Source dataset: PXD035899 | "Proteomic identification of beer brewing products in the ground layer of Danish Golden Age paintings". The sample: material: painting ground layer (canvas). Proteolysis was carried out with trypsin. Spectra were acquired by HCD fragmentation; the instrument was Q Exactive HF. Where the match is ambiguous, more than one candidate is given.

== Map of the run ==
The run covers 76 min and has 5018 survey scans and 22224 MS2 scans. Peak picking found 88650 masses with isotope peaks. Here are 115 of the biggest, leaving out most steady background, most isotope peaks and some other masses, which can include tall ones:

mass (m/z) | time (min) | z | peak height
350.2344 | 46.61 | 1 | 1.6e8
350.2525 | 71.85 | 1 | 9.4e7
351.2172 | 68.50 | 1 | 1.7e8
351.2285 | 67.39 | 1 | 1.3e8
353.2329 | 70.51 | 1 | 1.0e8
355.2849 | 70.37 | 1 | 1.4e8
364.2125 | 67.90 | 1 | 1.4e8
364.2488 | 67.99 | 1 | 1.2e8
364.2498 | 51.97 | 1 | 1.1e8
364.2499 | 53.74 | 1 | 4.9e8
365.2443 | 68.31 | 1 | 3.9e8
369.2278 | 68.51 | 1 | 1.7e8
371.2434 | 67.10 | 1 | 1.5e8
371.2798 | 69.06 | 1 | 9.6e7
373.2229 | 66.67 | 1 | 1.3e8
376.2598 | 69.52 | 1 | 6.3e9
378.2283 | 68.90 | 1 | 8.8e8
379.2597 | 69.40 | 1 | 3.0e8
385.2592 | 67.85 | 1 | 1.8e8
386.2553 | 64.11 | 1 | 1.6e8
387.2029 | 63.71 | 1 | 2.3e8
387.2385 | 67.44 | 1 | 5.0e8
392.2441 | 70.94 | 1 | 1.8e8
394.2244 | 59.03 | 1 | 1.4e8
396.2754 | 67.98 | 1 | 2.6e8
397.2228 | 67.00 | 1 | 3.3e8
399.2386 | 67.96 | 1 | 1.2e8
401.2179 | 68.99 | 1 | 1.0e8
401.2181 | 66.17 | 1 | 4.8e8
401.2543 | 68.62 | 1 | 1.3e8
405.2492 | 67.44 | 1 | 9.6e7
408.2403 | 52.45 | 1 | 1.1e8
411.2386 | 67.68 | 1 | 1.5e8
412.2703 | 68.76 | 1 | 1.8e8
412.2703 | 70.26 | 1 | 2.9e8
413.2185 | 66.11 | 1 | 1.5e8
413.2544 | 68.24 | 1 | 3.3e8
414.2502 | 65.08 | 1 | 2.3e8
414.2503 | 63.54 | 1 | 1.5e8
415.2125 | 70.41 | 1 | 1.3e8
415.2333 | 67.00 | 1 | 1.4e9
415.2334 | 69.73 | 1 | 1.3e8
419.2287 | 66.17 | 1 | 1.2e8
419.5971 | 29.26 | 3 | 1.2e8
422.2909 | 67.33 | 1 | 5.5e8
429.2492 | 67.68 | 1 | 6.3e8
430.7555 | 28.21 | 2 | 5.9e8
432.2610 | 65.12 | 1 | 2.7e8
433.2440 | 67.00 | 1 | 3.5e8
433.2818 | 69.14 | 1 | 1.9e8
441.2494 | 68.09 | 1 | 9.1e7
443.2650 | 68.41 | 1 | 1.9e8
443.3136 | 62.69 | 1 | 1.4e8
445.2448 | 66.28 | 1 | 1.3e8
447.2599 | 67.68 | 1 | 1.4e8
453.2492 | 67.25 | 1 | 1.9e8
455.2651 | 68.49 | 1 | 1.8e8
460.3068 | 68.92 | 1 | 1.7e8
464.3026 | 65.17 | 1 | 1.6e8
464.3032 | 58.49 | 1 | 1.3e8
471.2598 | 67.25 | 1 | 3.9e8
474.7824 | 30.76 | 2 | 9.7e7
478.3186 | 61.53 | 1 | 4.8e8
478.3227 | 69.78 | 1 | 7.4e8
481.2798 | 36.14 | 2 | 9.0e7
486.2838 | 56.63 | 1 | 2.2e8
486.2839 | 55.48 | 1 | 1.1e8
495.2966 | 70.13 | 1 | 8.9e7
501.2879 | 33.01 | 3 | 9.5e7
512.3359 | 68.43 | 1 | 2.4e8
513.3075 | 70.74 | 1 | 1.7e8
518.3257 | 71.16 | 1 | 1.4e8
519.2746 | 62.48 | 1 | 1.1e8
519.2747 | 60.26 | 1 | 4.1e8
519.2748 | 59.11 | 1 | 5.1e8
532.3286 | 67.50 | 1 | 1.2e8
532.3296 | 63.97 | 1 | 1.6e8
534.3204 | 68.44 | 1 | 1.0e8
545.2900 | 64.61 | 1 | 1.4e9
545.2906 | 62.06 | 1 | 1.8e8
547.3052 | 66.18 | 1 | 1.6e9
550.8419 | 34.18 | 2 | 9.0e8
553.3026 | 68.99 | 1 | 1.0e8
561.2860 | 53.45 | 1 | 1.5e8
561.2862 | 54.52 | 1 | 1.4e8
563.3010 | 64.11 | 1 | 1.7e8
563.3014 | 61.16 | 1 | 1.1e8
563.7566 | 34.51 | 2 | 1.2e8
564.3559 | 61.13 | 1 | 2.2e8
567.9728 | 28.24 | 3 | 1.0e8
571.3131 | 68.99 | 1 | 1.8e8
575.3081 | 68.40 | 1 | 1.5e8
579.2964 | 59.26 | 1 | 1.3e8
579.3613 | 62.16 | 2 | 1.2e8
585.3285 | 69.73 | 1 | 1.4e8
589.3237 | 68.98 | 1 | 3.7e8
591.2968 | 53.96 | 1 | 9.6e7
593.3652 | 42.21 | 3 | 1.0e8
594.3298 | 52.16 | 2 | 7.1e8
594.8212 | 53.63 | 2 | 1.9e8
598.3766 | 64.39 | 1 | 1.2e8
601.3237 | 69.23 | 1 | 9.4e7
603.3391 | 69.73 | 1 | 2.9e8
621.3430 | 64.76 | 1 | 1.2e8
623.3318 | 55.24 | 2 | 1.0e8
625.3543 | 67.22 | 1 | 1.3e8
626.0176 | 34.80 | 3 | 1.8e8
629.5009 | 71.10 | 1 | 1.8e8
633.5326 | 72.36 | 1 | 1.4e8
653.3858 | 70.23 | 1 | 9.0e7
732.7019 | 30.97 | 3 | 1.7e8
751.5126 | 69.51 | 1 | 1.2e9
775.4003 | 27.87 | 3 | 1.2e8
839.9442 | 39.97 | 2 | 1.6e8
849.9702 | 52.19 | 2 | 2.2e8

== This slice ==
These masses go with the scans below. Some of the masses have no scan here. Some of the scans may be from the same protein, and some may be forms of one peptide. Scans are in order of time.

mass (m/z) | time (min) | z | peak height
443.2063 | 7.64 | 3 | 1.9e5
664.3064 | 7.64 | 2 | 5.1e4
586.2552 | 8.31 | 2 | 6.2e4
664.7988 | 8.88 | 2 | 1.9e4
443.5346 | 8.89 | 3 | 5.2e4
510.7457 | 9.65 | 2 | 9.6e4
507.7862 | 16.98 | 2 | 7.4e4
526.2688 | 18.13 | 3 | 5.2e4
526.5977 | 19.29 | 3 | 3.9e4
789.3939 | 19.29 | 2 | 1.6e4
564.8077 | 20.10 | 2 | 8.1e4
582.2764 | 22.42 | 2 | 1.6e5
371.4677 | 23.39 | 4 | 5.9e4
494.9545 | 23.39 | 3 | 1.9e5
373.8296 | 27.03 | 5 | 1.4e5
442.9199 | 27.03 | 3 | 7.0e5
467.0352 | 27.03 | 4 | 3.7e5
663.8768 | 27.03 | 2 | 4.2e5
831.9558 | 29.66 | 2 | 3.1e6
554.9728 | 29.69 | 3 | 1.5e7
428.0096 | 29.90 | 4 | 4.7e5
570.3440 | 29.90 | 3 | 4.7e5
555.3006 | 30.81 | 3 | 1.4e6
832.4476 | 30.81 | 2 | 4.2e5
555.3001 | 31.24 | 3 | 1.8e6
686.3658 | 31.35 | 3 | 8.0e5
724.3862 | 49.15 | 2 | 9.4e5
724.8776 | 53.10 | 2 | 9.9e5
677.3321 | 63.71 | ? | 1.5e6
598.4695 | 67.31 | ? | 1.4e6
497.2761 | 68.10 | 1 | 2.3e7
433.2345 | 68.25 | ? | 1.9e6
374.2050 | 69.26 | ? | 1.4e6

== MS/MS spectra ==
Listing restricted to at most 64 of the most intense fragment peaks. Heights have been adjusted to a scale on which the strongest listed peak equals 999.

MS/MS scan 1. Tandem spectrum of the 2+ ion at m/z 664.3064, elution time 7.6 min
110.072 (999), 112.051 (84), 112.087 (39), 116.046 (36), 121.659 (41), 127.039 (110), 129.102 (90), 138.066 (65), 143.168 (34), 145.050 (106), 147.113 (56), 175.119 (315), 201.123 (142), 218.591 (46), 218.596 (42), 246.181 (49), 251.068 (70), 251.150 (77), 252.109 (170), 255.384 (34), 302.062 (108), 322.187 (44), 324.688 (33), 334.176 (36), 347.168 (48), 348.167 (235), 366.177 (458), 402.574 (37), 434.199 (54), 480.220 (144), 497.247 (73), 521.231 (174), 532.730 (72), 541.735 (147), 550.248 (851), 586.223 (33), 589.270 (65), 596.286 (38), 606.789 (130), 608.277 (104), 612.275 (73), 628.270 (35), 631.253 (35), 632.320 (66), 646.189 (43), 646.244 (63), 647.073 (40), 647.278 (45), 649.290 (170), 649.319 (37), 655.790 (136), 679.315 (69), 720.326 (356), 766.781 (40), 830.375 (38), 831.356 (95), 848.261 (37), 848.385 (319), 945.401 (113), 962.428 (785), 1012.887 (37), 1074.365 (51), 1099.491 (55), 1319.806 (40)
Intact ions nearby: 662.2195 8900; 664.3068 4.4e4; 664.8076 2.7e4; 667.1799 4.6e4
Candidates: {"DLHNQAQSSGDR": 0.99}
Interpreted peaks: y1 at 175.119, y3 at 347.168, y4 at 434.199, y5 at 521.231, y6 at 649.290, y7 at 720.326, y8 at 848.385, y9 at 962.428, y10 at 1099.491, y10++ at 550.248, y11++ at 606.789, b3 at 366.177, b4 at 480.220, b5 at 608.277, b6 at 679.315, y8-H2O at 830.375, y8-NH3 at 831.356, y9-NH3 at 945.401, y10-NH3++ at 541.735, b3-H2O at 348.167, a2 at 201.123, prec-NH3++ at 655.790, int(LH) at 251.150, int(HN) at 252.109, imm(H) at 110.072, imm(R-NH3) at 112.087

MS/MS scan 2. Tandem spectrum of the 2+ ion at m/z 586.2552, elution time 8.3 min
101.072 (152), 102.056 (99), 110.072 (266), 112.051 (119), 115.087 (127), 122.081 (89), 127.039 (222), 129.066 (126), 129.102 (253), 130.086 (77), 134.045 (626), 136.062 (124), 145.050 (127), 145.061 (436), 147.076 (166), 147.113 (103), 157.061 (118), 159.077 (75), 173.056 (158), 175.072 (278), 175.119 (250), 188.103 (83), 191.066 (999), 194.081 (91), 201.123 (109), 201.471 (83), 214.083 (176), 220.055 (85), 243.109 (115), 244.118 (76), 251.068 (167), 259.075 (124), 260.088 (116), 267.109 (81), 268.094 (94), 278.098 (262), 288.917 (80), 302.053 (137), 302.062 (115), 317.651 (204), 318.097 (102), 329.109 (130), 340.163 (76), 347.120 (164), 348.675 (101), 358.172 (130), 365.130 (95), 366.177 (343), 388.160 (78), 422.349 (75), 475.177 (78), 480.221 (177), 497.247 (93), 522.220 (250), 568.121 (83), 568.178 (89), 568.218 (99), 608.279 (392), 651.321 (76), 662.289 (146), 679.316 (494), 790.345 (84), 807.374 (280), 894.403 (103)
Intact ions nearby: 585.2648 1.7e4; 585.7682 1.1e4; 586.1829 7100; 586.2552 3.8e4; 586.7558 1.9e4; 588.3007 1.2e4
Against scan 1, this peptide measures about 156.10 Da lighter. Recurring here: scan 1's b3, b4, b5 and b6. Moved by the same mass: that scan's y3 to 191.066 (y2 here), y4 to 278.098 (y3 here), y5 to 365.130 (y4 here).
Candidates: {"DLHNQAQSSGD": 0.99}
Interpreted peaks: y1 at 134.045, y2 at 191.066, y3 at 278.098, y4 at 365.130, b3 at 366.177, b4 at 480.221, b5 at 608.279, b6 at 679.316, b6++ at 340.163, b7 at 807.374, b8 at 894.403, y2-H2O at 173.056, y3-H2O at 260.088, y4-H2O at 347.120, y5-H2O at 475.177, b6-NH3 at 662.289, b7-NH3 at 790.345, a2 at 201.123, a6 at 651.321, int(SG) at 145.061, int(SS-CO) at 147.076, int(SS-H2O) at 157.061, int(SS) at 175.072, int(NQ) at 243.109, imm(Q) at 101.072, imm(H) at 110.072

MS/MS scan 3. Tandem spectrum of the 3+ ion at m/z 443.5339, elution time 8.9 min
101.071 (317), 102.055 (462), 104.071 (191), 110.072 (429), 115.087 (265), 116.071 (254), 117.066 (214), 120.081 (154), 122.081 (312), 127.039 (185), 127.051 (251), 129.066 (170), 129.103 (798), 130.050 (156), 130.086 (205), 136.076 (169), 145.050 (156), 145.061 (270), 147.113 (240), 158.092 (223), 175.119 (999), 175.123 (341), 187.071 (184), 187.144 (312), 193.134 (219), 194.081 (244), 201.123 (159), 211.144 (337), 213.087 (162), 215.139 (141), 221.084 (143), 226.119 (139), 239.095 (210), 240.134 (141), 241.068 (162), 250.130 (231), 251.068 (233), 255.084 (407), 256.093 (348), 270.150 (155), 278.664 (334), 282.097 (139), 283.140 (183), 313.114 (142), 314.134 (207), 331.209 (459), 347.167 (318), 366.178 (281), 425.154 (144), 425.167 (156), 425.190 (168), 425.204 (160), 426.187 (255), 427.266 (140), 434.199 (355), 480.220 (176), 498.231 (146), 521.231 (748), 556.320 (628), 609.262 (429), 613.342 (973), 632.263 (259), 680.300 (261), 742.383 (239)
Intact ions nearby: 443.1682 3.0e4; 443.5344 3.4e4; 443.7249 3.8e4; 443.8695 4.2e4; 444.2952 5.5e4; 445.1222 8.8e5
Compared with scan 1, this peptide measures about 0.98 Da heavier. Shared peaks include that scan's b3, b4, y1, y3, y4 and y5. Moved by the same mass: scan 1's b5 to 609.262, b6 to 680.300.
Candidates: {"DLHNQ(deam)AQSSGDR": 0.95}
Interpreted peaks: y1 at 175.119, y3 at 347.167, y4 at 434.199, y5 at 521.231, y8++ at 425.190, b3 at 366.178, b4 at 480.220, b5 at 609.262, b6 at 680.300, y1-NH3 at 158.092, y6-NH3 at 632.263, a2 at 201.123, imm(Q) at 101.071, imm(H) at 110.072

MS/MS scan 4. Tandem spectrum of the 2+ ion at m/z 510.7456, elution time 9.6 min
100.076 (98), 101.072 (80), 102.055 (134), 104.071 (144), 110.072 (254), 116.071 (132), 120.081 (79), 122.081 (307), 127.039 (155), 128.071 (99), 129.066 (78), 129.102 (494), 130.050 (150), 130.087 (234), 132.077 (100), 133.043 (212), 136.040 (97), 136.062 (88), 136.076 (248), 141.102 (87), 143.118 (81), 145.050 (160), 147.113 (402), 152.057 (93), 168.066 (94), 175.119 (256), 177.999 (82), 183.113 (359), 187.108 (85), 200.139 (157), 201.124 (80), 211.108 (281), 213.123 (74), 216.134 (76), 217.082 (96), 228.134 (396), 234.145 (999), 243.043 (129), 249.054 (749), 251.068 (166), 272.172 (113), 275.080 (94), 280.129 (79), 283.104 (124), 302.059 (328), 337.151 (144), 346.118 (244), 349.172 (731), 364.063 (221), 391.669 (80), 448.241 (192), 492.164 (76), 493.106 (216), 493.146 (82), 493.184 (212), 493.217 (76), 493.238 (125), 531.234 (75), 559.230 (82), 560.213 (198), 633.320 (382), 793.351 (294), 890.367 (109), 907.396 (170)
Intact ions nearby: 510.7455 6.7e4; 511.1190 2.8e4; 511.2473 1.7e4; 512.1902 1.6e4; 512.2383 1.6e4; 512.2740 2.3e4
Candidates: {"LNC(cam)GQVDSK": 0.99}
Interpreted peaks: y1 at 147.113, y2 at 234.145, y3 at 349.172, y4 at 448.241, y6 at 633.320, y7 at 793.351, y8 at 907.396, b2 at 228.134, y1-H2O at 129.102, y1-NH3 at 130.087, y2-H2O at 216.134, y8-NH3 at 890.367, b2-NH3 at 211.108, a2 at 200.139, int(C(cam)GQ) at 346.118, imm(Q) at 101.072, imm(C(cam)) at 133.043

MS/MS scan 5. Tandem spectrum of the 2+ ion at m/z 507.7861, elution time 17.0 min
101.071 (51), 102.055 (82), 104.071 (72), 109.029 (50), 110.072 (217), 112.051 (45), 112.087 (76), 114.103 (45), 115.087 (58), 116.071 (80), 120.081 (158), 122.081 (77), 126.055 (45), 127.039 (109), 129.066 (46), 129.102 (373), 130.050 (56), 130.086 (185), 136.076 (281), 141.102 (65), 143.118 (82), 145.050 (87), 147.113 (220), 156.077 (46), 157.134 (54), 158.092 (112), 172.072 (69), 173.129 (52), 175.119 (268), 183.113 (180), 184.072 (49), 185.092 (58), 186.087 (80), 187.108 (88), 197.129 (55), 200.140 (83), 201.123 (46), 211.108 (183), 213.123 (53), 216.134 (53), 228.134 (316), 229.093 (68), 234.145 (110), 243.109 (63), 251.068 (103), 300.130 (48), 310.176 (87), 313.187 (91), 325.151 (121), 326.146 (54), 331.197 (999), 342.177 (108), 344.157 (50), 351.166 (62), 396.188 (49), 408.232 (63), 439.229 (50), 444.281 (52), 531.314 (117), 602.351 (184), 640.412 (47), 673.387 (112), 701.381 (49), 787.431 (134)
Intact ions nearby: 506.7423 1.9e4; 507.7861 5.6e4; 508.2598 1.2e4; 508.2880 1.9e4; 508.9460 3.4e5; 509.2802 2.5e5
Candidates: {"LNNAASIPSK": 0.99}
Interpreted peaks: y1 at 147.113, y2 at 234.145, y3 at 331.197, y4 at 444.281, y5 at 531.314, y6 at 602.351, y7 at 673.387, y8 at 787.431, b2 at 228.134, b3 at 342.177, y1-H2O at 129.102, y1-NH3 at 130.086, y2-H2O at 216.134, y3-H2O at 313.187, b2-NH3 at 211.108, b3-NH3 at 325.151, b4-NH3 at 396.188, a2 at 200.140, int(NA-CO) at 158.092, int(SI-CO) at 173.129, int(SI-H2O) at 183.113, int(PS) at 185.092, int(NA) at 186.087, int(SI) at 201.123, int(NN) at 229.093, int(NNA) at 300.130, int(NAAS) at 344.157

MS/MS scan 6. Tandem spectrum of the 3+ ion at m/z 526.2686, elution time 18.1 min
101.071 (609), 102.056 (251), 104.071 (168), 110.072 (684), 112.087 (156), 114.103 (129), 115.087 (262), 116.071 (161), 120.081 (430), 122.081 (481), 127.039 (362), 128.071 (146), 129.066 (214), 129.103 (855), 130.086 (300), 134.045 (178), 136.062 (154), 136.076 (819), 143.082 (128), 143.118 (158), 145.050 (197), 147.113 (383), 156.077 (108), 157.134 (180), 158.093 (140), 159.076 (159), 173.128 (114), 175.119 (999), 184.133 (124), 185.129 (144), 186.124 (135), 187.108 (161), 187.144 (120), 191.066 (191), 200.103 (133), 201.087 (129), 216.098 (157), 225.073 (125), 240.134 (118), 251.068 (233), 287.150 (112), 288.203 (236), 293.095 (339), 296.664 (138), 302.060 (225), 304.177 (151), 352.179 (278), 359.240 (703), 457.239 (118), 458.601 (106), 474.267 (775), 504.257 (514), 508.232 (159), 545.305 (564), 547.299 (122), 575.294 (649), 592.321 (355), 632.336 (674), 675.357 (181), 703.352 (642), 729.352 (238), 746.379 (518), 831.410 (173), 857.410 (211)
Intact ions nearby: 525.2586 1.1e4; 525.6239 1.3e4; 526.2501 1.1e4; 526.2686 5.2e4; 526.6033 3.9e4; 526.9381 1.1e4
Candidates: {"FRAEAQQNSADAIR": 0.99}
Interpreted peaks: y1 at 175.119, y2 at 288.203, y3 at 359.240, y4 at 474.267, y5 at 545.305, y6 at 632.336, y7 at 746.379, b2 at 304.177, b4 at 504.257, b5 at 575.294, b6 at 703.352, b6++ at 352.179, b7 at 831.410, y1-NH3 at 158.093, y4-NH3 at 457.239, y7-NH3 at 729.352, y8-NH3 at 857.410, b2-NH3 at 287.150, b9-NH3++ at 508.232, a5 at 547.299, a6 at 675.357, int(AI-CO) at 157.134, int(SA) at 159.076, int(AI) at 185.129, int(AQ) at 200.103, int(AE) at 201.087, imm(Q) at 101.071, imm(E) at 102.056, imm(R-NH3) at 112.087, imm(F) at 120.081

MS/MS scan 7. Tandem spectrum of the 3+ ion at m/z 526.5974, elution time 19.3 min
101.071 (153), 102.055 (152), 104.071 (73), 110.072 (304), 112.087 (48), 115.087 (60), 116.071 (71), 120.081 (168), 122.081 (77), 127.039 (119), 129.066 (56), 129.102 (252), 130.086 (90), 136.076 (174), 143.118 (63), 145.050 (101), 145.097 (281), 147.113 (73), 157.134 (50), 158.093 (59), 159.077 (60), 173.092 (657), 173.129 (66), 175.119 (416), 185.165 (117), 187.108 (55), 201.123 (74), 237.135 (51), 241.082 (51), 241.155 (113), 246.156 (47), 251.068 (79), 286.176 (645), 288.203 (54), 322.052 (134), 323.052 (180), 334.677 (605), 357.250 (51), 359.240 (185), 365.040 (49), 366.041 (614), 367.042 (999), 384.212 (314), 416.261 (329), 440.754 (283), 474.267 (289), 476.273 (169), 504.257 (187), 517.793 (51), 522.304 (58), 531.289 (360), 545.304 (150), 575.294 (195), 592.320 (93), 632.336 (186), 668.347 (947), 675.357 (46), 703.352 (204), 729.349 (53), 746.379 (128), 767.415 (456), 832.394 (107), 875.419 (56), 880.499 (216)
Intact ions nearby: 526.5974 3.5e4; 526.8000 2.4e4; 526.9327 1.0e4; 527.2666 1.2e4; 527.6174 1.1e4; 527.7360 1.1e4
Against scan 6, the neutral mass is about 0.99 Da heavier. The peaks in common include scan 6's b6, y1, y2, y3, y4, y5, y6 and y7. Shifted by that mass: scan 6's b7 to 832.394.
Candidates: {"FRAEAQQ(deam)NSADAIR": 0.99}
Interpreted peaks: y1 at 175.119, y2 at 288.203, y3 at 359.240, y4 at 474.267, y5 at 545.304, y6 at 632.336, y7 at 746.379, y8 at 875.419, b4 at 504.257, b5 at 575.294, b6 at 703.352, b7 at 832.394, y1-NH3 at 158.093, y7-NH3 at 729.349, a6 at 675.357, imm(Q) at 101.071, imm(E) at 102.055, imm(R-NH3) at 112.087, imm(F) at 120.081

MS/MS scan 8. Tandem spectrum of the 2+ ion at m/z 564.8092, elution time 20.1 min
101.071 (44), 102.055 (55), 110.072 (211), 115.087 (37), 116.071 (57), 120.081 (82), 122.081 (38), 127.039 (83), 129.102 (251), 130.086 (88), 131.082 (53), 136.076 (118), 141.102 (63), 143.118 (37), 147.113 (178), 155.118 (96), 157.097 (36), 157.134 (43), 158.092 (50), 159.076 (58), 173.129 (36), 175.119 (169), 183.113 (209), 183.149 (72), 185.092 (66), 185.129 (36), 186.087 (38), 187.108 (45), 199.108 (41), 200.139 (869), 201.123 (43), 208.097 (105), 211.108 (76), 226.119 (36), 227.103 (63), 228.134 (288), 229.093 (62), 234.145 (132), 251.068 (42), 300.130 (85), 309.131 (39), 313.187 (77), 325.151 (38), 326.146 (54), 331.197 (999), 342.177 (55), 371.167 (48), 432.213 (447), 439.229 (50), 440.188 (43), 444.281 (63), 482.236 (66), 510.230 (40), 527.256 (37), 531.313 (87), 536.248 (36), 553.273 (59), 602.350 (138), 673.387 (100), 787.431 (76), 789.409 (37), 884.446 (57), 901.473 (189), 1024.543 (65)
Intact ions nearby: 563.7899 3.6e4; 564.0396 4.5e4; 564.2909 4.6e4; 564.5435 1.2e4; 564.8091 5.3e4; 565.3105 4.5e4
Compared with scan 5, this peptide measures about 114.05 Da heavier. The peaks in common include that scan's y1, y2, y3, y4, y5, y6, y7 and y8. Moved by the same mass: that scan's b2 to 342.177 (b3 here).
Candidates: {"NLNNAASIPSK": 0.99}
Interpreted peaks: y1 at 147.113, y2 at 234.145, y3 at 331.197, y4 at 444.281, y5 at 531.313, y6 at 602.350, y7 at 673.387, y8 at 787.431, y9 at 901.473, b2 at 228.134, b3 at 342.177, b5 at 527.256, y1-H2O at 129.102, y1-NH3 at 130.086, y3-H2O at 313.187, y9-NH3 at 884.446, b2-NH3 at 211.108, b3-NH3 at 325.151, b5-NH3 at 510.230, a2 at 200.139, int(AS-CO) at 131.082, int(PS-CO) at 157.097, int(NA-CO) at 158.092, int(AS) at 159.076, int(SI-CO) at 173.129, int(SI-H2O) at 183.113, int(PS) at 185.092, int(NA) at 186.087, int(SI) at 201.123, int(NN) at 229.093, int(NNA) at 300.130, int(NNAA) at 371.167

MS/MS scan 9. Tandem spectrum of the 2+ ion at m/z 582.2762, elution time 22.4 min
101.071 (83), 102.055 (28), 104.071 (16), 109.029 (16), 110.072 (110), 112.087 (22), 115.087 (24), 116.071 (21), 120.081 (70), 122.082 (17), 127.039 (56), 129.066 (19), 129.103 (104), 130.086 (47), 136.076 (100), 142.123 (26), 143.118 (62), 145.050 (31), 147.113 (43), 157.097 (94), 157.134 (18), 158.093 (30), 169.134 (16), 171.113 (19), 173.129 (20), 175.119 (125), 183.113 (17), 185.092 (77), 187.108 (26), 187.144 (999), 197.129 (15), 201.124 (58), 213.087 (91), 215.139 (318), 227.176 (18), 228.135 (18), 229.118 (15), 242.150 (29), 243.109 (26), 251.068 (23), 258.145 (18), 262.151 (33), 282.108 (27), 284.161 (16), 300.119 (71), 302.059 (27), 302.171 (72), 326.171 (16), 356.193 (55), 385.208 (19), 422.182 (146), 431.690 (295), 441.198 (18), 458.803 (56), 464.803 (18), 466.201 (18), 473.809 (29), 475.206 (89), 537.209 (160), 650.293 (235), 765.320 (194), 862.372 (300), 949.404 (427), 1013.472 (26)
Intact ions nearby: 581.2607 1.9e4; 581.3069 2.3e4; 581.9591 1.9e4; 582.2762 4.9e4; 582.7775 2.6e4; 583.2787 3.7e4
Candidates: {"TISPDIDC(cam)SR": 0.99}
Interpreted peaks: y1 at 175.119, y2 at 262.151, y3 at 422.182, y4 at 537.209, y5 at 650.293, y6 at 765.320, y7 at 862.372, y7++ at 431.690, y8 at 949.404, y8++ at 475.206, b2 at 215.139, b3 at 302.171, y1-NH3 at 158.093, y8-H2O++ at 466.201, b2-H2O at 197.129, b3-H2O at 284.161, a2 at 187.144, int(SP-CO) at 157.097, int(IS-CO) at 173.129, int(IS-H2O) at 183.113, int(SP) at 185.092, int(IS) at 201.124, int(PD) at 213.087, int(DI) at 229.118, int(SPD-H2O) at 282.108, int(SPD) at 300.119, int(PDI) at 326.171, int(PDID) at 441.198, imm(R-NH3) at 112.087

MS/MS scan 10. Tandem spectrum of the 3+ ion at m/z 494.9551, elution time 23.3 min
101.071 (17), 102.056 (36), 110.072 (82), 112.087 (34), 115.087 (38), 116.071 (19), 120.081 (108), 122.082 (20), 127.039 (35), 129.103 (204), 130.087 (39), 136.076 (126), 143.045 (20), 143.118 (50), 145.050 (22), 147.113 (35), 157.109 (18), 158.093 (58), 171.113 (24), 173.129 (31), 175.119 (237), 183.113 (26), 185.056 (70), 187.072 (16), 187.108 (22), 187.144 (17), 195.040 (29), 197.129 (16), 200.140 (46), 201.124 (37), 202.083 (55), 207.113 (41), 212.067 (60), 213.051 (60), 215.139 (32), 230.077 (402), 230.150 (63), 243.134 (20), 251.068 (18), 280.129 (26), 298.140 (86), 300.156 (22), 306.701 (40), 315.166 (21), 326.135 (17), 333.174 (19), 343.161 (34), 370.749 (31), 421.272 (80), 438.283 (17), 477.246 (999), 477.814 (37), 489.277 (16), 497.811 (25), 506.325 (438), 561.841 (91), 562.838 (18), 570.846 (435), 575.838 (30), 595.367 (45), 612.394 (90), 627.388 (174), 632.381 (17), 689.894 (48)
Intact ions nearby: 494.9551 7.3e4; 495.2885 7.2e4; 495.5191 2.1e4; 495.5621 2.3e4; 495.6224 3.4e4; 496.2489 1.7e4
Candidates: {"DNIEGITKPAIRR": 0.99}
Interpreted peaks: y1 at 175.119, y5 at 612.394, y5++ at 306.701, y6++ at 370.749, y7++ at 421.272, y8++ at 477.814, y9++ at 506.325, y10++ at 570.846, y11++ at 627.388, b2 at 230.077, b3 at 343.161, y1-H2O at 157.109, y1-NH3 at 158.093, y5-NH3 at 595.367, y9-NH3++ at 497.811, y10-H2O++ at 561.841, b2-H2O at 212.067, b2-NH3 at 213.051, b3-NH3 at 326.135, a2 at 202.083, a3 at 315.166, prec-NH3+++ at 489.277, int(GI-CO) at 143.118, int(GI) at 171.113, int(EG) at 187.072, int(IT-CO) at 187.144, int(IT-H2O) at 197.129, int(IT) at 215.139, int(TK) at 230.150, int(IE) at 243.134, int(IEG) at 300.156, int(PAIR) at 438.283, imm(E) at 102.056, imm(R-NH3) at 112.087

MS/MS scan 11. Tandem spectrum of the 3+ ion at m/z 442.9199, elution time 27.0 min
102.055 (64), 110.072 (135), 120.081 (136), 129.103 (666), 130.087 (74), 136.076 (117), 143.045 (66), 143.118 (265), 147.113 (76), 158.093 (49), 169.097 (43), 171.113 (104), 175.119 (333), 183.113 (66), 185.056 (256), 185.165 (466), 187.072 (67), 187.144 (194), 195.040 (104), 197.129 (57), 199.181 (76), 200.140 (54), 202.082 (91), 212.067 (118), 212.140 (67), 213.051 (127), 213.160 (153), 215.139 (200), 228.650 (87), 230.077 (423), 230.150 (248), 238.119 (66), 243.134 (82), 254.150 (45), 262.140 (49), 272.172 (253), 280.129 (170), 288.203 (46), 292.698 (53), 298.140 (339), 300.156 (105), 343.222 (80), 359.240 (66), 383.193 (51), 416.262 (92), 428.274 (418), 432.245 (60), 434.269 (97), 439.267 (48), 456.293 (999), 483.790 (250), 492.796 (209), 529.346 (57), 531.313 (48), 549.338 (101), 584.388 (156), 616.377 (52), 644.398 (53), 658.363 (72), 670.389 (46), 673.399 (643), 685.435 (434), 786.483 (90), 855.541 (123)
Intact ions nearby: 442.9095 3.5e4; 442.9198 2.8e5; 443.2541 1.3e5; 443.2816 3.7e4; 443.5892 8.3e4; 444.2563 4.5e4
Against scan 10, the neutral mass is about 156.11 Da lighter. The peaks in common include that scan's b2 and y1. Moved by the same mass, divided by the ion's charge: that scan's y5 to 456.293 (y4 here), y5++ to 228.650 (y4++ here), y6++ to 292.698 (y5++ here), y7++ to 343.222 (y6++ here), y9++ to 428.274 (y8++ here).
Candidates: {"DNIEGITKPAIR": 0.99}
Interpreted peaks: y1 at 175.119, y2 at 288.203, y3 at 359.240, y4 at 456.293, y4++ at 228.650, y5 at 584.388, y5++ at 292.698, y6 at 685.435, y6++ at 343.222, y8 at 855.541, y8++ at 428.274, y9++ at 492.796, y10++ at 549.338, b2 at 230.077, y1-NH3 at 158.093, y4-NH3 at 439.267, y9-H2O++ at 483.790, b2-H2O at 212.067, b2-NH3 at 213.051, a2 at 202.082, int(GI-CO) at 143.118, int(PA) at 169.097, int(GI) at 171.113, int(EG) at 187.072, int(IT-CO) at 187.144, int(IT-H2O) at 197.129, int(TK-H2O) at 212.140, int(IT) at 215.139, int(TK) at 230.150, int(IE) at 243.134, int(IEG) at 300.156, imm(E) at 102.055

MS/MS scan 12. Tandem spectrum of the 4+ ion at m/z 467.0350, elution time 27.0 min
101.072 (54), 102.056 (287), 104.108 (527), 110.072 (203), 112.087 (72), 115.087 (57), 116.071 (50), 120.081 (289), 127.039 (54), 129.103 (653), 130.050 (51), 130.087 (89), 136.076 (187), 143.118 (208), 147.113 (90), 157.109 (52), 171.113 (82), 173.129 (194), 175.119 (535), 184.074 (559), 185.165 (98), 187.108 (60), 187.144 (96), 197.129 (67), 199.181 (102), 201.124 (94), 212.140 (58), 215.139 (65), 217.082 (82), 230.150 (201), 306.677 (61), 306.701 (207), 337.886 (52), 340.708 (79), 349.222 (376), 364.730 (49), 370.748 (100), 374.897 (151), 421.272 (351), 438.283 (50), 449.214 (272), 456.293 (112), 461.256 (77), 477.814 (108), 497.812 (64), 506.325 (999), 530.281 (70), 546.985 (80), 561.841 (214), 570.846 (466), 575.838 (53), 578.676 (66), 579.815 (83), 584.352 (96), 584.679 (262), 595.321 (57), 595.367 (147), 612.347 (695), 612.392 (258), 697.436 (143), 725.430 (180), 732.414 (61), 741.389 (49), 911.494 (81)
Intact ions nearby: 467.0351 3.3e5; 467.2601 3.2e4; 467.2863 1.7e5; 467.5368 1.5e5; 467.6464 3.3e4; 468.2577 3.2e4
Against scan 10, this peptide measures about 382.27 Da heavier. The peaks in common include that scan's y1, y5, y5++, y6++, y7++, y8++, y9++ and y10++. Moved by the same mass: scan 10's b2 to 612.347 (b5 here), b3 to 725.430 (b6 here).
Candidates: {"ILRDNIEGITKPAIRR": 0.99}
Interpreted peaks: y1 at 175.119, y5 at 612.392, y5++ at 306.701, y6++ at 370.748, y7++ at 421.272, y8++ at 477.814, y9++ at 506.325, y9+++ at 337.886, y10++ at 570.846, y14+++ at 546.985, y15+++ at 584.679, b5 at 612.347, b5++ at 306.677, b6 at 725.430, b8 at 911.494, y1-H2O at 157.109, y5-NH3 at 595.367, y9-NH3++ at 497.812, y10-H2O++ at 561.841, b5-NH3 at 595.321, a2 at 199.181, a5 at 584.352, a6 at 697.436, int(GI-CO) at 143.118, int(GI) at 171.113, int(IT-CO) at 187.144, int(IT-H2O) at 197.129, int(TK-H2O) at 212.140, int(IT) at 215.139, int(TK) at 230.150, int(PAIR) at 438.283, imm(E) at 102.056, imm(R-NH3) at 112.087

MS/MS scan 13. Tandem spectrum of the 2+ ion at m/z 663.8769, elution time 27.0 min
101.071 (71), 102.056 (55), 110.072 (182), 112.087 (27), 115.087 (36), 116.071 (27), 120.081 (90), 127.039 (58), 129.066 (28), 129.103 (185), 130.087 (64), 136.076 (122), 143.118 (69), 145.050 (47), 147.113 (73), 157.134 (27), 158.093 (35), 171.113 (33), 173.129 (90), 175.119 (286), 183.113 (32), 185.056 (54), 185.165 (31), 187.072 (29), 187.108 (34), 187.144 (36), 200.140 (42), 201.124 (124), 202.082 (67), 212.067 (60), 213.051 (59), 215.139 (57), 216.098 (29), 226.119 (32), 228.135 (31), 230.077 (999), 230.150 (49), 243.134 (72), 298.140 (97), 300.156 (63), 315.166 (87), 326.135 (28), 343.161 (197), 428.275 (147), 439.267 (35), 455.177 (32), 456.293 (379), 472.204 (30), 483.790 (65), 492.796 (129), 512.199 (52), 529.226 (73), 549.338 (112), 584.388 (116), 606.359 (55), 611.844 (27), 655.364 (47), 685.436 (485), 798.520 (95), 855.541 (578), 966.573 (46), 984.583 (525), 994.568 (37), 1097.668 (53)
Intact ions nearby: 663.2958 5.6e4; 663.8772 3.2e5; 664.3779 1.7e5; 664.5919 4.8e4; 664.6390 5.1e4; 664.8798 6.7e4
Same neutral mass as scan 11, at another charge and at about the same time. Recurring here: that scan's y1, y4, y5, y6, y8, y8++, y9++ and y10++.
Candidates: {"DNIEGITKPAIR": 0.99}
Interpreted peaks: y1 at 175.119, y4 at 456.293, y5 at 584.388, y6 at 685.436, y7 at 798.520, y8 at 855.541, y8++ at 428.275, y9 at 984.583, y9++ at 492.796, y10 at 1097.668, y10++ at 549.338, y11++ at 606.359, b2 at 230.077, b3 at 343.161, b4 at 472.204, b5 at 529.226, y1-NH3 at 158.093, y4-NH3 at 439.267, y9-H2O at 966.573, y9-H2O++ at 483.790, b2-H2O at 212.067, b2-NH3 at 213.051, b3-NH3 at 326.135, b4-NH3 at 455.177, b5-NH3 at 512.199, a2 at 202.082, a3 at 315.166, prec-NH3++ at 655.364, int(GI-CO) at 143.118, int(GI) at 171.113, int(EG) at 187.072, int(IT-CO) at 187.144, int(NI-CO) at 200.140, int(IT) at 215.139, int(NI) at 228.135, int(TK) at 230.150, int(IE) at 243.134, int(IEG) at 300.156, imm(E) at 102.056, imm(R-NH3) at 112.087

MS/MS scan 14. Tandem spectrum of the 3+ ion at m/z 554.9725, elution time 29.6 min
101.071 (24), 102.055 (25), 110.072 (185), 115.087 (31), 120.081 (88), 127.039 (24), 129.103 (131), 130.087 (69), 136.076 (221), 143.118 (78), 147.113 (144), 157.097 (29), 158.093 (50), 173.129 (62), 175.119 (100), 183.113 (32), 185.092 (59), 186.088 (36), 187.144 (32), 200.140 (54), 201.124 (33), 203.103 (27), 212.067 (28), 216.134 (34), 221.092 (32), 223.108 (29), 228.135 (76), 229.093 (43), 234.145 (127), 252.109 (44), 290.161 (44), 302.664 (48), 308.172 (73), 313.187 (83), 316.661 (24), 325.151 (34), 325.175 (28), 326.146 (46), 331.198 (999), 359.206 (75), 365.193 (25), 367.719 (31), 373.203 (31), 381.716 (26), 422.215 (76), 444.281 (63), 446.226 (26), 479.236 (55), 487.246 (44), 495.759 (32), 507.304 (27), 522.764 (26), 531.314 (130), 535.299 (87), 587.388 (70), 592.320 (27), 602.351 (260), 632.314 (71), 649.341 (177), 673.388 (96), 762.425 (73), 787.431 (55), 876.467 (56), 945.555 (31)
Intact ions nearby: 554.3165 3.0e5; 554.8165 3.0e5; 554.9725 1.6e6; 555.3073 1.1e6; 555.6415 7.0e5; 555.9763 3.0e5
Against scan 8, the neutral mass is about 534.29 Da heavier. The peaks in common include scan 8's y1, y2, y3, y4, y5, y6, y7 and y8. Shifted by that mass: scan 8's b2 to 762.425 (b7 here), b3 to 876.467 (b8 here).
Candidates: {"GIHNLNLNNAASIPSK": 0.99}
Interpreted peaks: y1 at 147.113, y2 at 234.145, y3 at 331.198, y4 at 444.281, y5 at 531.314, y6 at 602.351, y7 at 673.388, y8 at 787.431, b3 at 308.172, b4 at 422.215, b5 at 535.299, b6 at 649.341, b6++ at 325.175, b7 at 762.425, b7++ at 381.716, b8 at 876.467, b9++ at 495.759, y1-H2O at 129.103, y1-NH3 at 130.087, y2-H2O at 216.134, y3-H2O at 313.187, y3-H2O++ at 157.097, b3-H2O at 290.161, b6-NH3 at 632.314, b6-NH3++ at 316.661, b7-NH3++ at 373.203, b9-NH3++ at 487.246, b10-NH3++ at 522.764, a2 at 143.118, a5 at 507.304, int(NA-CO) at 158.093, int(SI-CO) at 173.129, int(SI-H2O) at 183.113, int(PS) at 185.092, int(NA) at 186.088, int(NL-CO) at 200.140, int(SI) at 201.124, int(NL) at 228.135, int(NN) at 229.093, int(HN) at 252.109, int(IHN) at 365.193, int(HNLN) at 479.236, imm(H) at 110.072

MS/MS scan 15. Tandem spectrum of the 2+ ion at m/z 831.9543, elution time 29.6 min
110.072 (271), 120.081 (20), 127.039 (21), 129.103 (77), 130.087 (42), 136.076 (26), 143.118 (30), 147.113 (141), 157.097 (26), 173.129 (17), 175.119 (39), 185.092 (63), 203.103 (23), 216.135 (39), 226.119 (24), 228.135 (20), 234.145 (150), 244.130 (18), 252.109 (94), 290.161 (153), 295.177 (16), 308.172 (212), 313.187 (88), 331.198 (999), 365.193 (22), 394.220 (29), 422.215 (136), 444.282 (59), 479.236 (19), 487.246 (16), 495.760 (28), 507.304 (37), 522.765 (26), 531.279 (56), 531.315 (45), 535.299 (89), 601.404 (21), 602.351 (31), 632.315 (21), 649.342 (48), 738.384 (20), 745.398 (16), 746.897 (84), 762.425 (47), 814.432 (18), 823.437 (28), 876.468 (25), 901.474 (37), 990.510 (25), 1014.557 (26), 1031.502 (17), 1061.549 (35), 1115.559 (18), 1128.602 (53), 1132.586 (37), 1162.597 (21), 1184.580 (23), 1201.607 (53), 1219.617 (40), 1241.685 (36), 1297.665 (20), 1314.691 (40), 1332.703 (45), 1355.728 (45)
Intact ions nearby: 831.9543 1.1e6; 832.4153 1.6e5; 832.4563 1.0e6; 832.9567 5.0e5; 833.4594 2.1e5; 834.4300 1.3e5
Same neutral mass as scan 14, at another charge and at about the same time. The peaks in common include that scan's b8, b9++, y1, y2, y3, y4, y5 and y6.
Candidates: {"GIHNLNLNNAASIPSK": 0.99}
Interpreted peaks: y1 at 147.113, y2 at 234.145, y3 at 331.198, y4 at 444.282, y5 at 531.315, y6 at 602.351, y8++ at 394.220, y9 at 901.474, y10 at 1014.557, y11 at 1128.602, y12 at 1241.685, y13 at 1355.728, y14++ at 746.897, b3 at 308.172, b4 at 422.215, b5 at 535.299, b6 at 649.342, b7 at 762.425, b8 at 876.468, b9 at 990.510, b9++ at 495.760, b10 at 1061.549, b10++ at 531.279, b11 at 1132.586, b12 at 1219.617, b13 at 1332.703, y1-H2O at 129.103, y1-NH3 at 130.087, y2-H2O at 216.135, y3-H2O at 313.187, y14-NH3++ at 738.384, b3-H2O at 290.161, b6-NH3 at 632.315, b7-NH3 at 745.398, b9-NH3++ at 487.246, b10-NH3++ at 522.765, b11-NH3 at 1115.559, b12-H2O at 1201.607, b13-H2O at 1314.691, a2 at 143.118, a5 at 507.304, prec-NH3++ at 823.437, int(PS-CO) at 157.097, int(PS) at 185.092, int(NL) at 228.135, int(HN) at 252.109, int(IHN) at 365.193, int(HNLN) at 479.236, imm(H) at 110.072

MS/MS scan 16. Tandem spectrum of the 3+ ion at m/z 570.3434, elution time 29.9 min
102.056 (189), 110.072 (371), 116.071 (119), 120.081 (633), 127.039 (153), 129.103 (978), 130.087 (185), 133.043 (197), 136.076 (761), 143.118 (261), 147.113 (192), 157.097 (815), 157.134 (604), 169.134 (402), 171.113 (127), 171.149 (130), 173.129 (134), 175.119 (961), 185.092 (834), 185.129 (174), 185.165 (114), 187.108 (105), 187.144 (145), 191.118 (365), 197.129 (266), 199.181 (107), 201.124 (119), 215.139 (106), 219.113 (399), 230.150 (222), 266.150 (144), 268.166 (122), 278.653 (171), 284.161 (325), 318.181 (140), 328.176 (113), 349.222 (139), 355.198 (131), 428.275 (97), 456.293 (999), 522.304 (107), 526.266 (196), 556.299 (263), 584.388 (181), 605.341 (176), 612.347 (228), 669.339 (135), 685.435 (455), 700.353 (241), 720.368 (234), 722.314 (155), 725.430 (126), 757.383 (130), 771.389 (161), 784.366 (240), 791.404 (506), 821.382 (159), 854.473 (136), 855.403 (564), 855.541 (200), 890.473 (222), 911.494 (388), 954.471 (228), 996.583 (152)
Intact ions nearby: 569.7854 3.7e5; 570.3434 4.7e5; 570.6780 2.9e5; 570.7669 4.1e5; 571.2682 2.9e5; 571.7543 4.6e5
Relative to scan 12, the neutral mass is about 156.10 Da lighter. Shared peaks include scan 12's b5, b6, b8 and y1. Moved by the same mass, divided by the ion's charge: scan 12's y5 to 456.293 (y4 here), y9++ to 428.275 (y8++ here).
Candidates: {"ILRDNIEGITKPAIR": 0.99}
Interpreted peaks: y1 at 175.119, y4 at 456.293, y5 at 584.388, y6 at 685.435, y8 at 855.541, y8++ at 428.275, b5 at 612.347, b6 at 725.430, b7 at 854.473, b8 at 911.494, a2 at 199.181, imm(E) at 102.056

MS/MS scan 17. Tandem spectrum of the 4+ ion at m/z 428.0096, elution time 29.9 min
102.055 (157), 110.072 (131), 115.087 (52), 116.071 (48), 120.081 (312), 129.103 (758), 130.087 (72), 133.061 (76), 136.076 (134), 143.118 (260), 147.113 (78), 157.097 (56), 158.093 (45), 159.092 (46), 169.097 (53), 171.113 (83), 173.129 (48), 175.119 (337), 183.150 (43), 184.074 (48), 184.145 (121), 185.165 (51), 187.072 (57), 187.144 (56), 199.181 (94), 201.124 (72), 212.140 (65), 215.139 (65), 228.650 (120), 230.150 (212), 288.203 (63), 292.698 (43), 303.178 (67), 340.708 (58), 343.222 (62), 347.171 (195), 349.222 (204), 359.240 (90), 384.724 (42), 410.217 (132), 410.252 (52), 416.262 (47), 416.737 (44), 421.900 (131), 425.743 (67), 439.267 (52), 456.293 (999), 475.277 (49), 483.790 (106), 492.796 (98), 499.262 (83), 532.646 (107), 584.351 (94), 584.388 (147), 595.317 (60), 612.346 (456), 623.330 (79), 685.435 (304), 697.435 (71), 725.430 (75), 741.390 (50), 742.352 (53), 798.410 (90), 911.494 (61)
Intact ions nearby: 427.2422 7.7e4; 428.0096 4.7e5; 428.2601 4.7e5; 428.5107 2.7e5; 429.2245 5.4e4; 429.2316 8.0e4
Same neutral mass as scan 16, in a different charge state and at about the same time. Recurring here: that scan's b5, b6, b8, y1, y4, y5 and y6.
Candidates: {"ILRDNIEGITKPAIR": 0.99}
Interpreted peaks: y1 at 175.119, y2 at 288.203, y3 at 359.240, y4 at 456.293, y4++ at 228.650, y5 at 584.388, y5++ at 292.698, y6 at 685.435, y6++ at 343.222, y9++ at 492.796, y14+++ at 532.646, b5 at 612.346, b6 at 725.430, b8 at 911.494, y1-NH3 at 158.093, y4-NH3 at 439.267, y9-H2O++ at 483.790, b5-NH3 at 595.317, a2 at 199.181, a5 at 584.351, a6 at 697.435, int(GI-CO) at 143.118, int(PA) at 169.097, int(GI) at 171.113, int(EG) at 187.072, int(IT-CO) at 187.144, int(TK-H2O) at 212.140, int(IT) at 215.139, int(TK) at 230.150, int(LRDN) at 499.262, imm(E) at 102.055

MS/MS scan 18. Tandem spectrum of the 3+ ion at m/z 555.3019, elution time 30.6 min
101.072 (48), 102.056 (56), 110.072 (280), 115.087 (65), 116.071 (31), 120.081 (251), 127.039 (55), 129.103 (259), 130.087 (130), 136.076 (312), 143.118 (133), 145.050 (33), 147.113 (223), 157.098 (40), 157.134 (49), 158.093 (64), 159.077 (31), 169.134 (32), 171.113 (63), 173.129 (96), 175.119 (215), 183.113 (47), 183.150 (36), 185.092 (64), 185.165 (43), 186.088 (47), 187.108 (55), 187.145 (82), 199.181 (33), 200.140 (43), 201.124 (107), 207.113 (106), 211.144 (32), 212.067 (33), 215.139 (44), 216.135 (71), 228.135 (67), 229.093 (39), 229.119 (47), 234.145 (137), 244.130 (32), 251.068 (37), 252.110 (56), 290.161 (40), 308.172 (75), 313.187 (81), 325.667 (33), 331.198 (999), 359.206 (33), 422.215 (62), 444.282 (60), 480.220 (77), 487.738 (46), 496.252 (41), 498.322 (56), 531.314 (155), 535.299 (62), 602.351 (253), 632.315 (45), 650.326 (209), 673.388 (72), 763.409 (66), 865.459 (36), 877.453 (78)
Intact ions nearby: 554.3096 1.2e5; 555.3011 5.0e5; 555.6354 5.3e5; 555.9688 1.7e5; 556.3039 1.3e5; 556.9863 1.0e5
Against scan 14, this peptide measures about 0.99 Da heavier. Shared peaks include that scan's b5, y1, y2, y3, y4, y5, y6 and y7. Shifted by that mass, divided by the ion's charge: that scan's b6 to 650.326, b6++ to 325.667, b7 to 763.409, b8 to 877.453, b9++ to 496.252.
Candidates: {"GIHNLN(deam)LNNAASIPSK": 0.99}
Interpreted peaks: y1 at 147.113, y2 at 234.145, y3 at 331.198, y4 at 444.282, y5 at 531.314, y6 at 602.351, y7 at 673.388, b2 at 171.113, b3 at 308.172, b4 at 422.215, b5 at 535.299, b6 at 650.326, b6++ at 325.667, b7 at 763.409, b8 at 877.453, b9++ at 496.252, y1-H2O at 129.103, y1-NH3 at 130.087, y2-H2O at 216.135, y3-H2O at 313.187, y3-H2O++ at 157.098, b3-H2O at 290.161, b6-H2O at 632.315, b9-NH3++ at 487.738, a2 at 143.118, int(NA-CO) at 158.093, int(AS) at 159.077, int(SI-CO) at 173.129, int(SI-H2O) at 183.113, int(IP-CO) at 183.150, int(PS) at 185.092, int(NA) at 186.088, int(NL-CO) at 200.140, int(SI) at 201.124, int(IP) at 211.144, int(NL) at 228.135, int(NN) at 229.093, int(LN(deam)) at 229.119, int(HN) at 252.110, int(HNLN(deam)) at 480.220, imm(H) at 110.072

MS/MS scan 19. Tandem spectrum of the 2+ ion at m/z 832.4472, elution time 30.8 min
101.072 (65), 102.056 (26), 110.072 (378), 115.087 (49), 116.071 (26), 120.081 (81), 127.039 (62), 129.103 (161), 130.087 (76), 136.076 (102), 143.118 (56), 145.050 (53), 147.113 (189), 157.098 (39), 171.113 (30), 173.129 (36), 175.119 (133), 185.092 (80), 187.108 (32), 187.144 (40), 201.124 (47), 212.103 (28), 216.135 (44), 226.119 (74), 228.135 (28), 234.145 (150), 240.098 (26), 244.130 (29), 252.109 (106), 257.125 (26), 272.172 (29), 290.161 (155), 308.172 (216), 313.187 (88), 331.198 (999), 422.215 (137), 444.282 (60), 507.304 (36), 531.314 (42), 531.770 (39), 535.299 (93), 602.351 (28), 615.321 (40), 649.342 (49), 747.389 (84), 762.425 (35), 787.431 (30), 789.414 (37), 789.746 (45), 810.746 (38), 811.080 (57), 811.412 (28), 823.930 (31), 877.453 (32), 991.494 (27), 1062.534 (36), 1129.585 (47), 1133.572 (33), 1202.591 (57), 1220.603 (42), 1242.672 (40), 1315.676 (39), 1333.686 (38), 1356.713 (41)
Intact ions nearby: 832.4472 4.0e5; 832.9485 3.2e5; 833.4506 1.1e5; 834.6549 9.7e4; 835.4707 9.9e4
Same neutral mass as scan 18, at another charge and at about the same time. A modification may sit on another residue here, which would move the fragments between the two sites. Shared peaks include scan 18's b5, b8, y1, y2, y3, y4, y5 and y6.
Candidates: {"GIHNLNLN(deam)NAASIPSK": 0.98}
Interpreted peaks: y1 at 147.113, y2 at 234.145, y3 at 331.198, y4 at 444.282, y5 at 531.314, y6 at 602.351, y8 at 787.431, y11 at 1129.585, y12 at 1242.672, y13 at 1356.713, y14++ at 747.389, b2 at 171.113, b3 at 308.172, b4 at 422.215, b5 at 535.299, b6 at 649.342, b7 at 762.425, b8 at 877.453, b9 at 991.494, b10 at 1062.534, b10++ at 531.770, b11 at 1133.572, b12 at 1220.603, b13 at 1333.686, y1-H2O at 129.103, y1-NH3 at 130.087, y2-H2O at 216.135, y3-H2O at 313.187, b3-H2O at 290.161, b12-H2O at 1202.591, b13-H2O at 1315.676, a2 at 143.118, a5 at 507.304, prec-NH3++ at 823.930, int(PS-CO) at 157.098, int(SI-CO) at 173.129, int(PS) at 185.092, int(SI) at 201.124, int(NL) at 228.135, int(HN) at 252.109, int(NAA) at 257.125, imm(H) at 110.072

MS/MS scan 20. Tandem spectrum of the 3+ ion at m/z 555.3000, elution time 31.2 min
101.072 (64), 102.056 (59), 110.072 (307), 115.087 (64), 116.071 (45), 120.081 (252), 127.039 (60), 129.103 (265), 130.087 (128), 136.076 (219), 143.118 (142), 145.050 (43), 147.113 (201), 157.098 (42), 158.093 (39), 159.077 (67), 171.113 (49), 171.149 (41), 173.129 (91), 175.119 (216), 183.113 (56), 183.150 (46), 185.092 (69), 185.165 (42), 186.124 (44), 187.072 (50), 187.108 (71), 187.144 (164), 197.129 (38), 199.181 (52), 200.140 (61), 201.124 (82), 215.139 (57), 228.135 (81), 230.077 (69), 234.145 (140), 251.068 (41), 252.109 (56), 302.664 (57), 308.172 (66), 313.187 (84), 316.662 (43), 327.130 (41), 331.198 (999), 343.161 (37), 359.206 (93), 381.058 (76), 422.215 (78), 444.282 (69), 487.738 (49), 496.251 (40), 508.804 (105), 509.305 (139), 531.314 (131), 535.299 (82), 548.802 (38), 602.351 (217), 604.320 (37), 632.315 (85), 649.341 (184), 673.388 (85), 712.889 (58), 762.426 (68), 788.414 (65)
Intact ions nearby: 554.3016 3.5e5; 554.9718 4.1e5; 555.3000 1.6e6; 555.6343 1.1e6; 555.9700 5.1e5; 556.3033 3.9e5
The same neutral mass as scan 19, in a different charge state and at about the same time. A modification may sit on another residue here, which would move the fragments between the two sites. The peaks in common include scan 19's b6, b7, y1, y2, y3, y4, y5 and y6.
Candidates: {"GIHNLNLNN(deam)AASIPSK": 0.95, "GIHNLNLN(deam)NAASIPSK": 0.05}
The peaks do not settle the modification site.
Interpreted peaks for the first candidate: y1 at 147.113, y2 at 234.145, y3 at 331.198, y4 at 444.282, y5 at 531.314, y6 at 602.351, y7 at 673.388, y8 at 788.414, b2 at 171.113, b3 at 308.172, b4 at 422.215, b5 at 535.299, b6 at 649.341, b7 at 762.426, b9++ at 496.251, y1-H2O at 129.103, y1-NH3 at 130.087, y3-H2O at 313.187, y3-H2O++ at 157.098, b6-NH3 at 632.315, b6-NH3++ at 316.662, b9-NH3++ at 487.738, a2 at 143.118, int(AS) at 159.077, int(SI-CO) at 173.129, int(SI-H2O) at 183.113, int(PS) at 185.092, int(N(deam)A) at 187.072, int(NL-CO) at 200.140, int(SI) at 201.124, int(NL) at 228.135, int(NN(deam)) at 230.077, int(HN) at 252.109, int(LNN(deam)) at 343.161, imm(H) at 110.072

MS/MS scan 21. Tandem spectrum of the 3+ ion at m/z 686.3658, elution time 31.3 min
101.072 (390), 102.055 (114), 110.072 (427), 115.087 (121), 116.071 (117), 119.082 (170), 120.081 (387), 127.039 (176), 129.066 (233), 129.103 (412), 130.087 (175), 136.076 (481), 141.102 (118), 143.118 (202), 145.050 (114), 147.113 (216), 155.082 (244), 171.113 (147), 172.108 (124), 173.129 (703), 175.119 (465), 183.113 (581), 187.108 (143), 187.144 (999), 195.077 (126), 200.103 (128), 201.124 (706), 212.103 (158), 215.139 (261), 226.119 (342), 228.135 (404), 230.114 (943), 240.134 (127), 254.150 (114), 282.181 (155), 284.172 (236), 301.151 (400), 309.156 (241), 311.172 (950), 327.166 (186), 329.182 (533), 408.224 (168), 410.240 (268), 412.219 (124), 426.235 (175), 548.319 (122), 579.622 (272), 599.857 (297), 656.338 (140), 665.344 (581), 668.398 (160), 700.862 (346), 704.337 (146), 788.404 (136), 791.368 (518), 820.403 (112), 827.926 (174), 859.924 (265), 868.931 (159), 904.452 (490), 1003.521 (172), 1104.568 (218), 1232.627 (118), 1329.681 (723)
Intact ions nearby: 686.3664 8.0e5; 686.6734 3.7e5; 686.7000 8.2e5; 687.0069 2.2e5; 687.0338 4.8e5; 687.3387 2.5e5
Candidates: {"GAVTVTQAPGATVISYQEHK": 0.99}
Interpreted peaks: y1 at 147.113, y2 at 284.172, y5 at 704.337, y6 at 791.368, y7 at 904.452, y8 at 1003.521, y9 at 1104.568, y11 at 1232.627, y12 at 1329.681, y12++ at 665.344, y13++ at 700.862, b2 at 129.066, b3 at 228.135, b4 at 329.182, y1-H2O at 129.103, y1-NH3 at 130.087, y12-H2O++ at 656.338, b4-H2O at 311.172, b5-H2O at 410.240, a2 at 101.072, int(AV-CO) at 143.118, int(PG) at 155.082, int(AV) at 171.113, int(QA-CO) at 172.108, int(VT-CO) at 173.129, int(VT-H2O) at 183.113, int(QA) at 200.103, int(VT) at 201.124, int(TQ-H2O) at 212.103, int(APG) at 226.119, int(TQ) at 230.114, int(TQA) at 301.151, int(PGAT) at 327.166, int(PGATV) at 426.235, imm(E) at 102.055, imm(H) at 110.072, imm(Y) at 136.076

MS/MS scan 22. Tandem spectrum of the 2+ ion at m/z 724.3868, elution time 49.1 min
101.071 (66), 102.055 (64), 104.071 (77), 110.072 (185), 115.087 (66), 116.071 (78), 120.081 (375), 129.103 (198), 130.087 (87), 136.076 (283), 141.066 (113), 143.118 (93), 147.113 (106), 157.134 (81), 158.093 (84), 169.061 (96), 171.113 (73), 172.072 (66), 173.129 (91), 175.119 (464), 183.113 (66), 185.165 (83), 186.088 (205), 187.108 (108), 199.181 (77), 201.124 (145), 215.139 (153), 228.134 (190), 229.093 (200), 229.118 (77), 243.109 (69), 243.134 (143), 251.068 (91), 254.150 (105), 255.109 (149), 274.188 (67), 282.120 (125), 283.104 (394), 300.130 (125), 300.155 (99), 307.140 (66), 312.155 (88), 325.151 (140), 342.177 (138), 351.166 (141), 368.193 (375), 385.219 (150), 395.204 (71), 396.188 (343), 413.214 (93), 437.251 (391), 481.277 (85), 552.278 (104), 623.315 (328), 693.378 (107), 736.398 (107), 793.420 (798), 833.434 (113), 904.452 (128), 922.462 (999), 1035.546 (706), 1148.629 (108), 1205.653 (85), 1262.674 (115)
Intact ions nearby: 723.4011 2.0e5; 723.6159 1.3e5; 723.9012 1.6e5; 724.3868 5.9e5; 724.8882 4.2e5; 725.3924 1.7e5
Candidates: {"ANGGLIEGIADYVR": 0.99}
Interpreted peaks: y1 at 175.119, y2 at 274.188, y3 at 437.251, y4 at 552.278, y5 at 623.315, y6 at 736.398, y7 at 793.420, y8 at 922.462, y9 at 1035.546, y10 at 1148.629, y11 at 1205.653, y12 at 1262.674, b2 at 186.088, b3 at 243.109, b4 at 300.130, b5 at 413.214, y8-H2O at 904.452, b2-NH3 at 169.061, b4-H2O at 282.120, b4-NH3 at 283.104, b5-H2O at 395.204, b5-NH3 at 396.188, a2 at 158.093, a5 at 385.219, int(GL-CO) at 143.118, int(GL) at 171.113, int(NG) at 172.072, int(IE-CO) at 215.139, int(GGL) at 228.134, int(NGG) at 229.093, int(IE) at 243.134, int(IEG) at 300.155, int(NGGL) at 342.177, imm(E) at 102.055, imm(Y) at 136.076

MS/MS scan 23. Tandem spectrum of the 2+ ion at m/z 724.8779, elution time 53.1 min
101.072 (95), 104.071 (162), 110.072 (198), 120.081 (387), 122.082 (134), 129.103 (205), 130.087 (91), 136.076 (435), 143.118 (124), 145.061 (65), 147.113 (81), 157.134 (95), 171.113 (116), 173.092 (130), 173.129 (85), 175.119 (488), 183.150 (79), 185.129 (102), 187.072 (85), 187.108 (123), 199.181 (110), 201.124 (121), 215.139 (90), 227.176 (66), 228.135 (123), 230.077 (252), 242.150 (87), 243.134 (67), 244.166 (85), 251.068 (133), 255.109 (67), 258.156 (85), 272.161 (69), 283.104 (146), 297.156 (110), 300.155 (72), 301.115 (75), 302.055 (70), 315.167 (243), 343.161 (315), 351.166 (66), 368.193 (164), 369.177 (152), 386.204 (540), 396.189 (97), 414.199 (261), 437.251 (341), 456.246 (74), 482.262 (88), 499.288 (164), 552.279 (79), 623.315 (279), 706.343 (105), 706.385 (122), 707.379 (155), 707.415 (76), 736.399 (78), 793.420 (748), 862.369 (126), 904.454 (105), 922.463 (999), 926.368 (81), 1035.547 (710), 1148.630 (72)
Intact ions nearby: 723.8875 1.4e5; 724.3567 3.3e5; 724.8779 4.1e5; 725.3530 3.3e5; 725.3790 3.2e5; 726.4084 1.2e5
Relative to scan 22, the neutral mass is about 0.98 Da heavier. The peaks in common include scan 22's y3, y4, y5, y6, y7, y8, y9 and y10. Shifted by that mass: scan 22's b2 to 187.072, b4 to 301.115, b5 to 414.199.
Candidates: {"AN(deam)GGLIEGIADYVR": 0.98}
Interpreted peaks: y1 at 175.119, y3 at 437.251, y4 at 552.279, y5 at 623.315, y6 at 736.399, y7 at 793.420, y8 at 922.463, y9 at 1035.547, y10 at 1148.630, b2 at 187.072, b4 at 301.115, b5 at 414.199, y8-H2O at 904.454, b4-H2O at 283.104, b5-H2O at 396.189, a5 at 386.204, int(GL-CO) at 143.118, int(IA-CO) at 157.134, int(GL) at 171.113, int(IA) at 185.129, int(LI-CO) at 199.181, int(IE-CO) at 215.139, int(LI) at 227.176, int(GGL) at 228.135, int(N(deam)GG) at 230.077, int(GIA) at 242.150, int(IE) at 243.134, int(IEG) at 300.155, int(N(deam)GGL) at 343.161, imm(Y) at 136.076

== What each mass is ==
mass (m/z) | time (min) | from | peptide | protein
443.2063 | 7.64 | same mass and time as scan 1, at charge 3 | DLHNQAQSSGDR | LTP1
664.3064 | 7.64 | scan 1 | DLHNQAQSSGDR | LTP1
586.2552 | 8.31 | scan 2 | DLHNQAQSSGD | LTP1
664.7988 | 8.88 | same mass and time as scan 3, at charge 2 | DLHNQ(deam)AQSSGDR | LTP1
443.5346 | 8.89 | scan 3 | DLHNQ(deam)AQSSGDR | LTP1
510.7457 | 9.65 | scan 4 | LNC(cam)GQVDSK | LTP1
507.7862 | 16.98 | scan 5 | LNNAASIPSK | LTP1
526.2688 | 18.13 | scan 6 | FRAEAQQNSADAIR | Uncharacterized protein (A0A3B5Z3G6)
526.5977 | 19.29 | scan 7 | FRAEAQQ(deam)NSADAIR | Uncharacterized protein (A0A3B5Z3G6)
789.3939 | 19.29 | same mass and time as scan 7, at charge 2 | FRAEAQQ(deam)NSADAIR | Uncharacterized protein (A0A3B5Z3G6)
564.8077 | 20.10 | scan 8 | NLNNAASIPSK | LTP1
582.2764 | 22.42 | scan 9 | TISPDIDC(cam)SR | LTP1
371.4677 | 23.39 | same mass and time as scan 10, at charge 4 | DNIEGITKPAIRR | Histone H4 (A0A9R1ER62)
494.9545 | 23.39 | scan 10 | DNIEGITKPAIRR | Histone H4 (A0A9R1ER62)
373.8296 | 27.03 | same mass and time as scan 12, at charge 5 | ILRDNIEGITKPAIRR | Histone H4 (A0A9R1ER62)
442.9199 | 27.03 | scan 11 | DNIEGITKPAIR | Histone H4 (A0A9R1ER62)
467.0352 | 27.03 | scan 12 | ILRDNIEGITKPAIRR | Histone H4 (A0A9R1ER62)
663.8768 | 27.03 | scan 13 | DNIEGITKPAIR | Histone H4 (A0A9R1ER62)
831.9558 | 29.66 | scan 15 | GIHNLNLNNAASIPSK | LTP1
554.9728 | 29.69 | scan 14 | GIHNLNLNNAASIPSK | LTP1
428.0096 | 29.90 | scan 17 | ILRDNIEGITKPAIR | Histone H4 (A0A9R1ER62)
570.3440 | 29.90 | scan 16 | ILRDNIEGITKPAIR | Histone H4 (A0A9R1ER62)
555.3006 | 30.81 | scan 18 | GIHNLN(deam)LNNAASIPSK | LTP1
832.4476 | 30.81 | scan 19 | GIHNLNLN(deam)NAASIPSK | LTP1
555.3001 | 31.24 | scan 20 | GIHNLNLNN(deam)AASIPSK (site uncertain) | LTP1
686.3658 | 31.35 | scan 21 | GAVTVTQAPGATVISYQEHK | Uncharacterized protein (A0A3B5Z3G6)
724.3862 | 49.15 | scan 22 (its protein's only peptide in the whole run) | ANGGLIEGIADYVR | Secretory protein (A0A3B6NKN6) (rests on one peptide)
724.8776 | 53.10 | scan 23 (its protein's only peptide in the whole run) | AN(deam)GGLIEGIADYVR | Secretory protein (A0A3B6NKN6) (rests on one peptide)
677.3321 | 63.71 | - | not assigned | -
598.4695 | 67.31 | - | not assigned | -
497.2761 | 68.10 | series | probably a PEG-type polymer or detergent, one of a series with steps of C2H4O | -
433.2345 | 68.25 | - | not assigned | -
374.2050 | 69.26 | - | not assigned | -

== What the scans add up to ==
- Scans 1, 2, 3, 4, 5, 8, 9, 14, 15, 18, 19 and 20: 7 peptides of Non-specific lipid-transfer protein 1 (LTP1, P07597, Hordeum vulgare). These scans cover residues 27-35, 59-70, 83-98 and 106-115 of its 117 residues.
- Scans 6, 7 and 21: 2 peptides of Uncharacterized protein (LOC123143676, A0A3B5Z3G6, Triticum aestivum). These scans cover residues 31-44 and 64-83 of its 741 residues.
- Scans 10, 11, 12, 13, 16 and 17: 4 peptides of Histone H4 (CAMPLR22A2D_LOCUS1956, A0A9R1ER62, Triticum aestivum). These scans cover residues 22-37 of its 103 residues.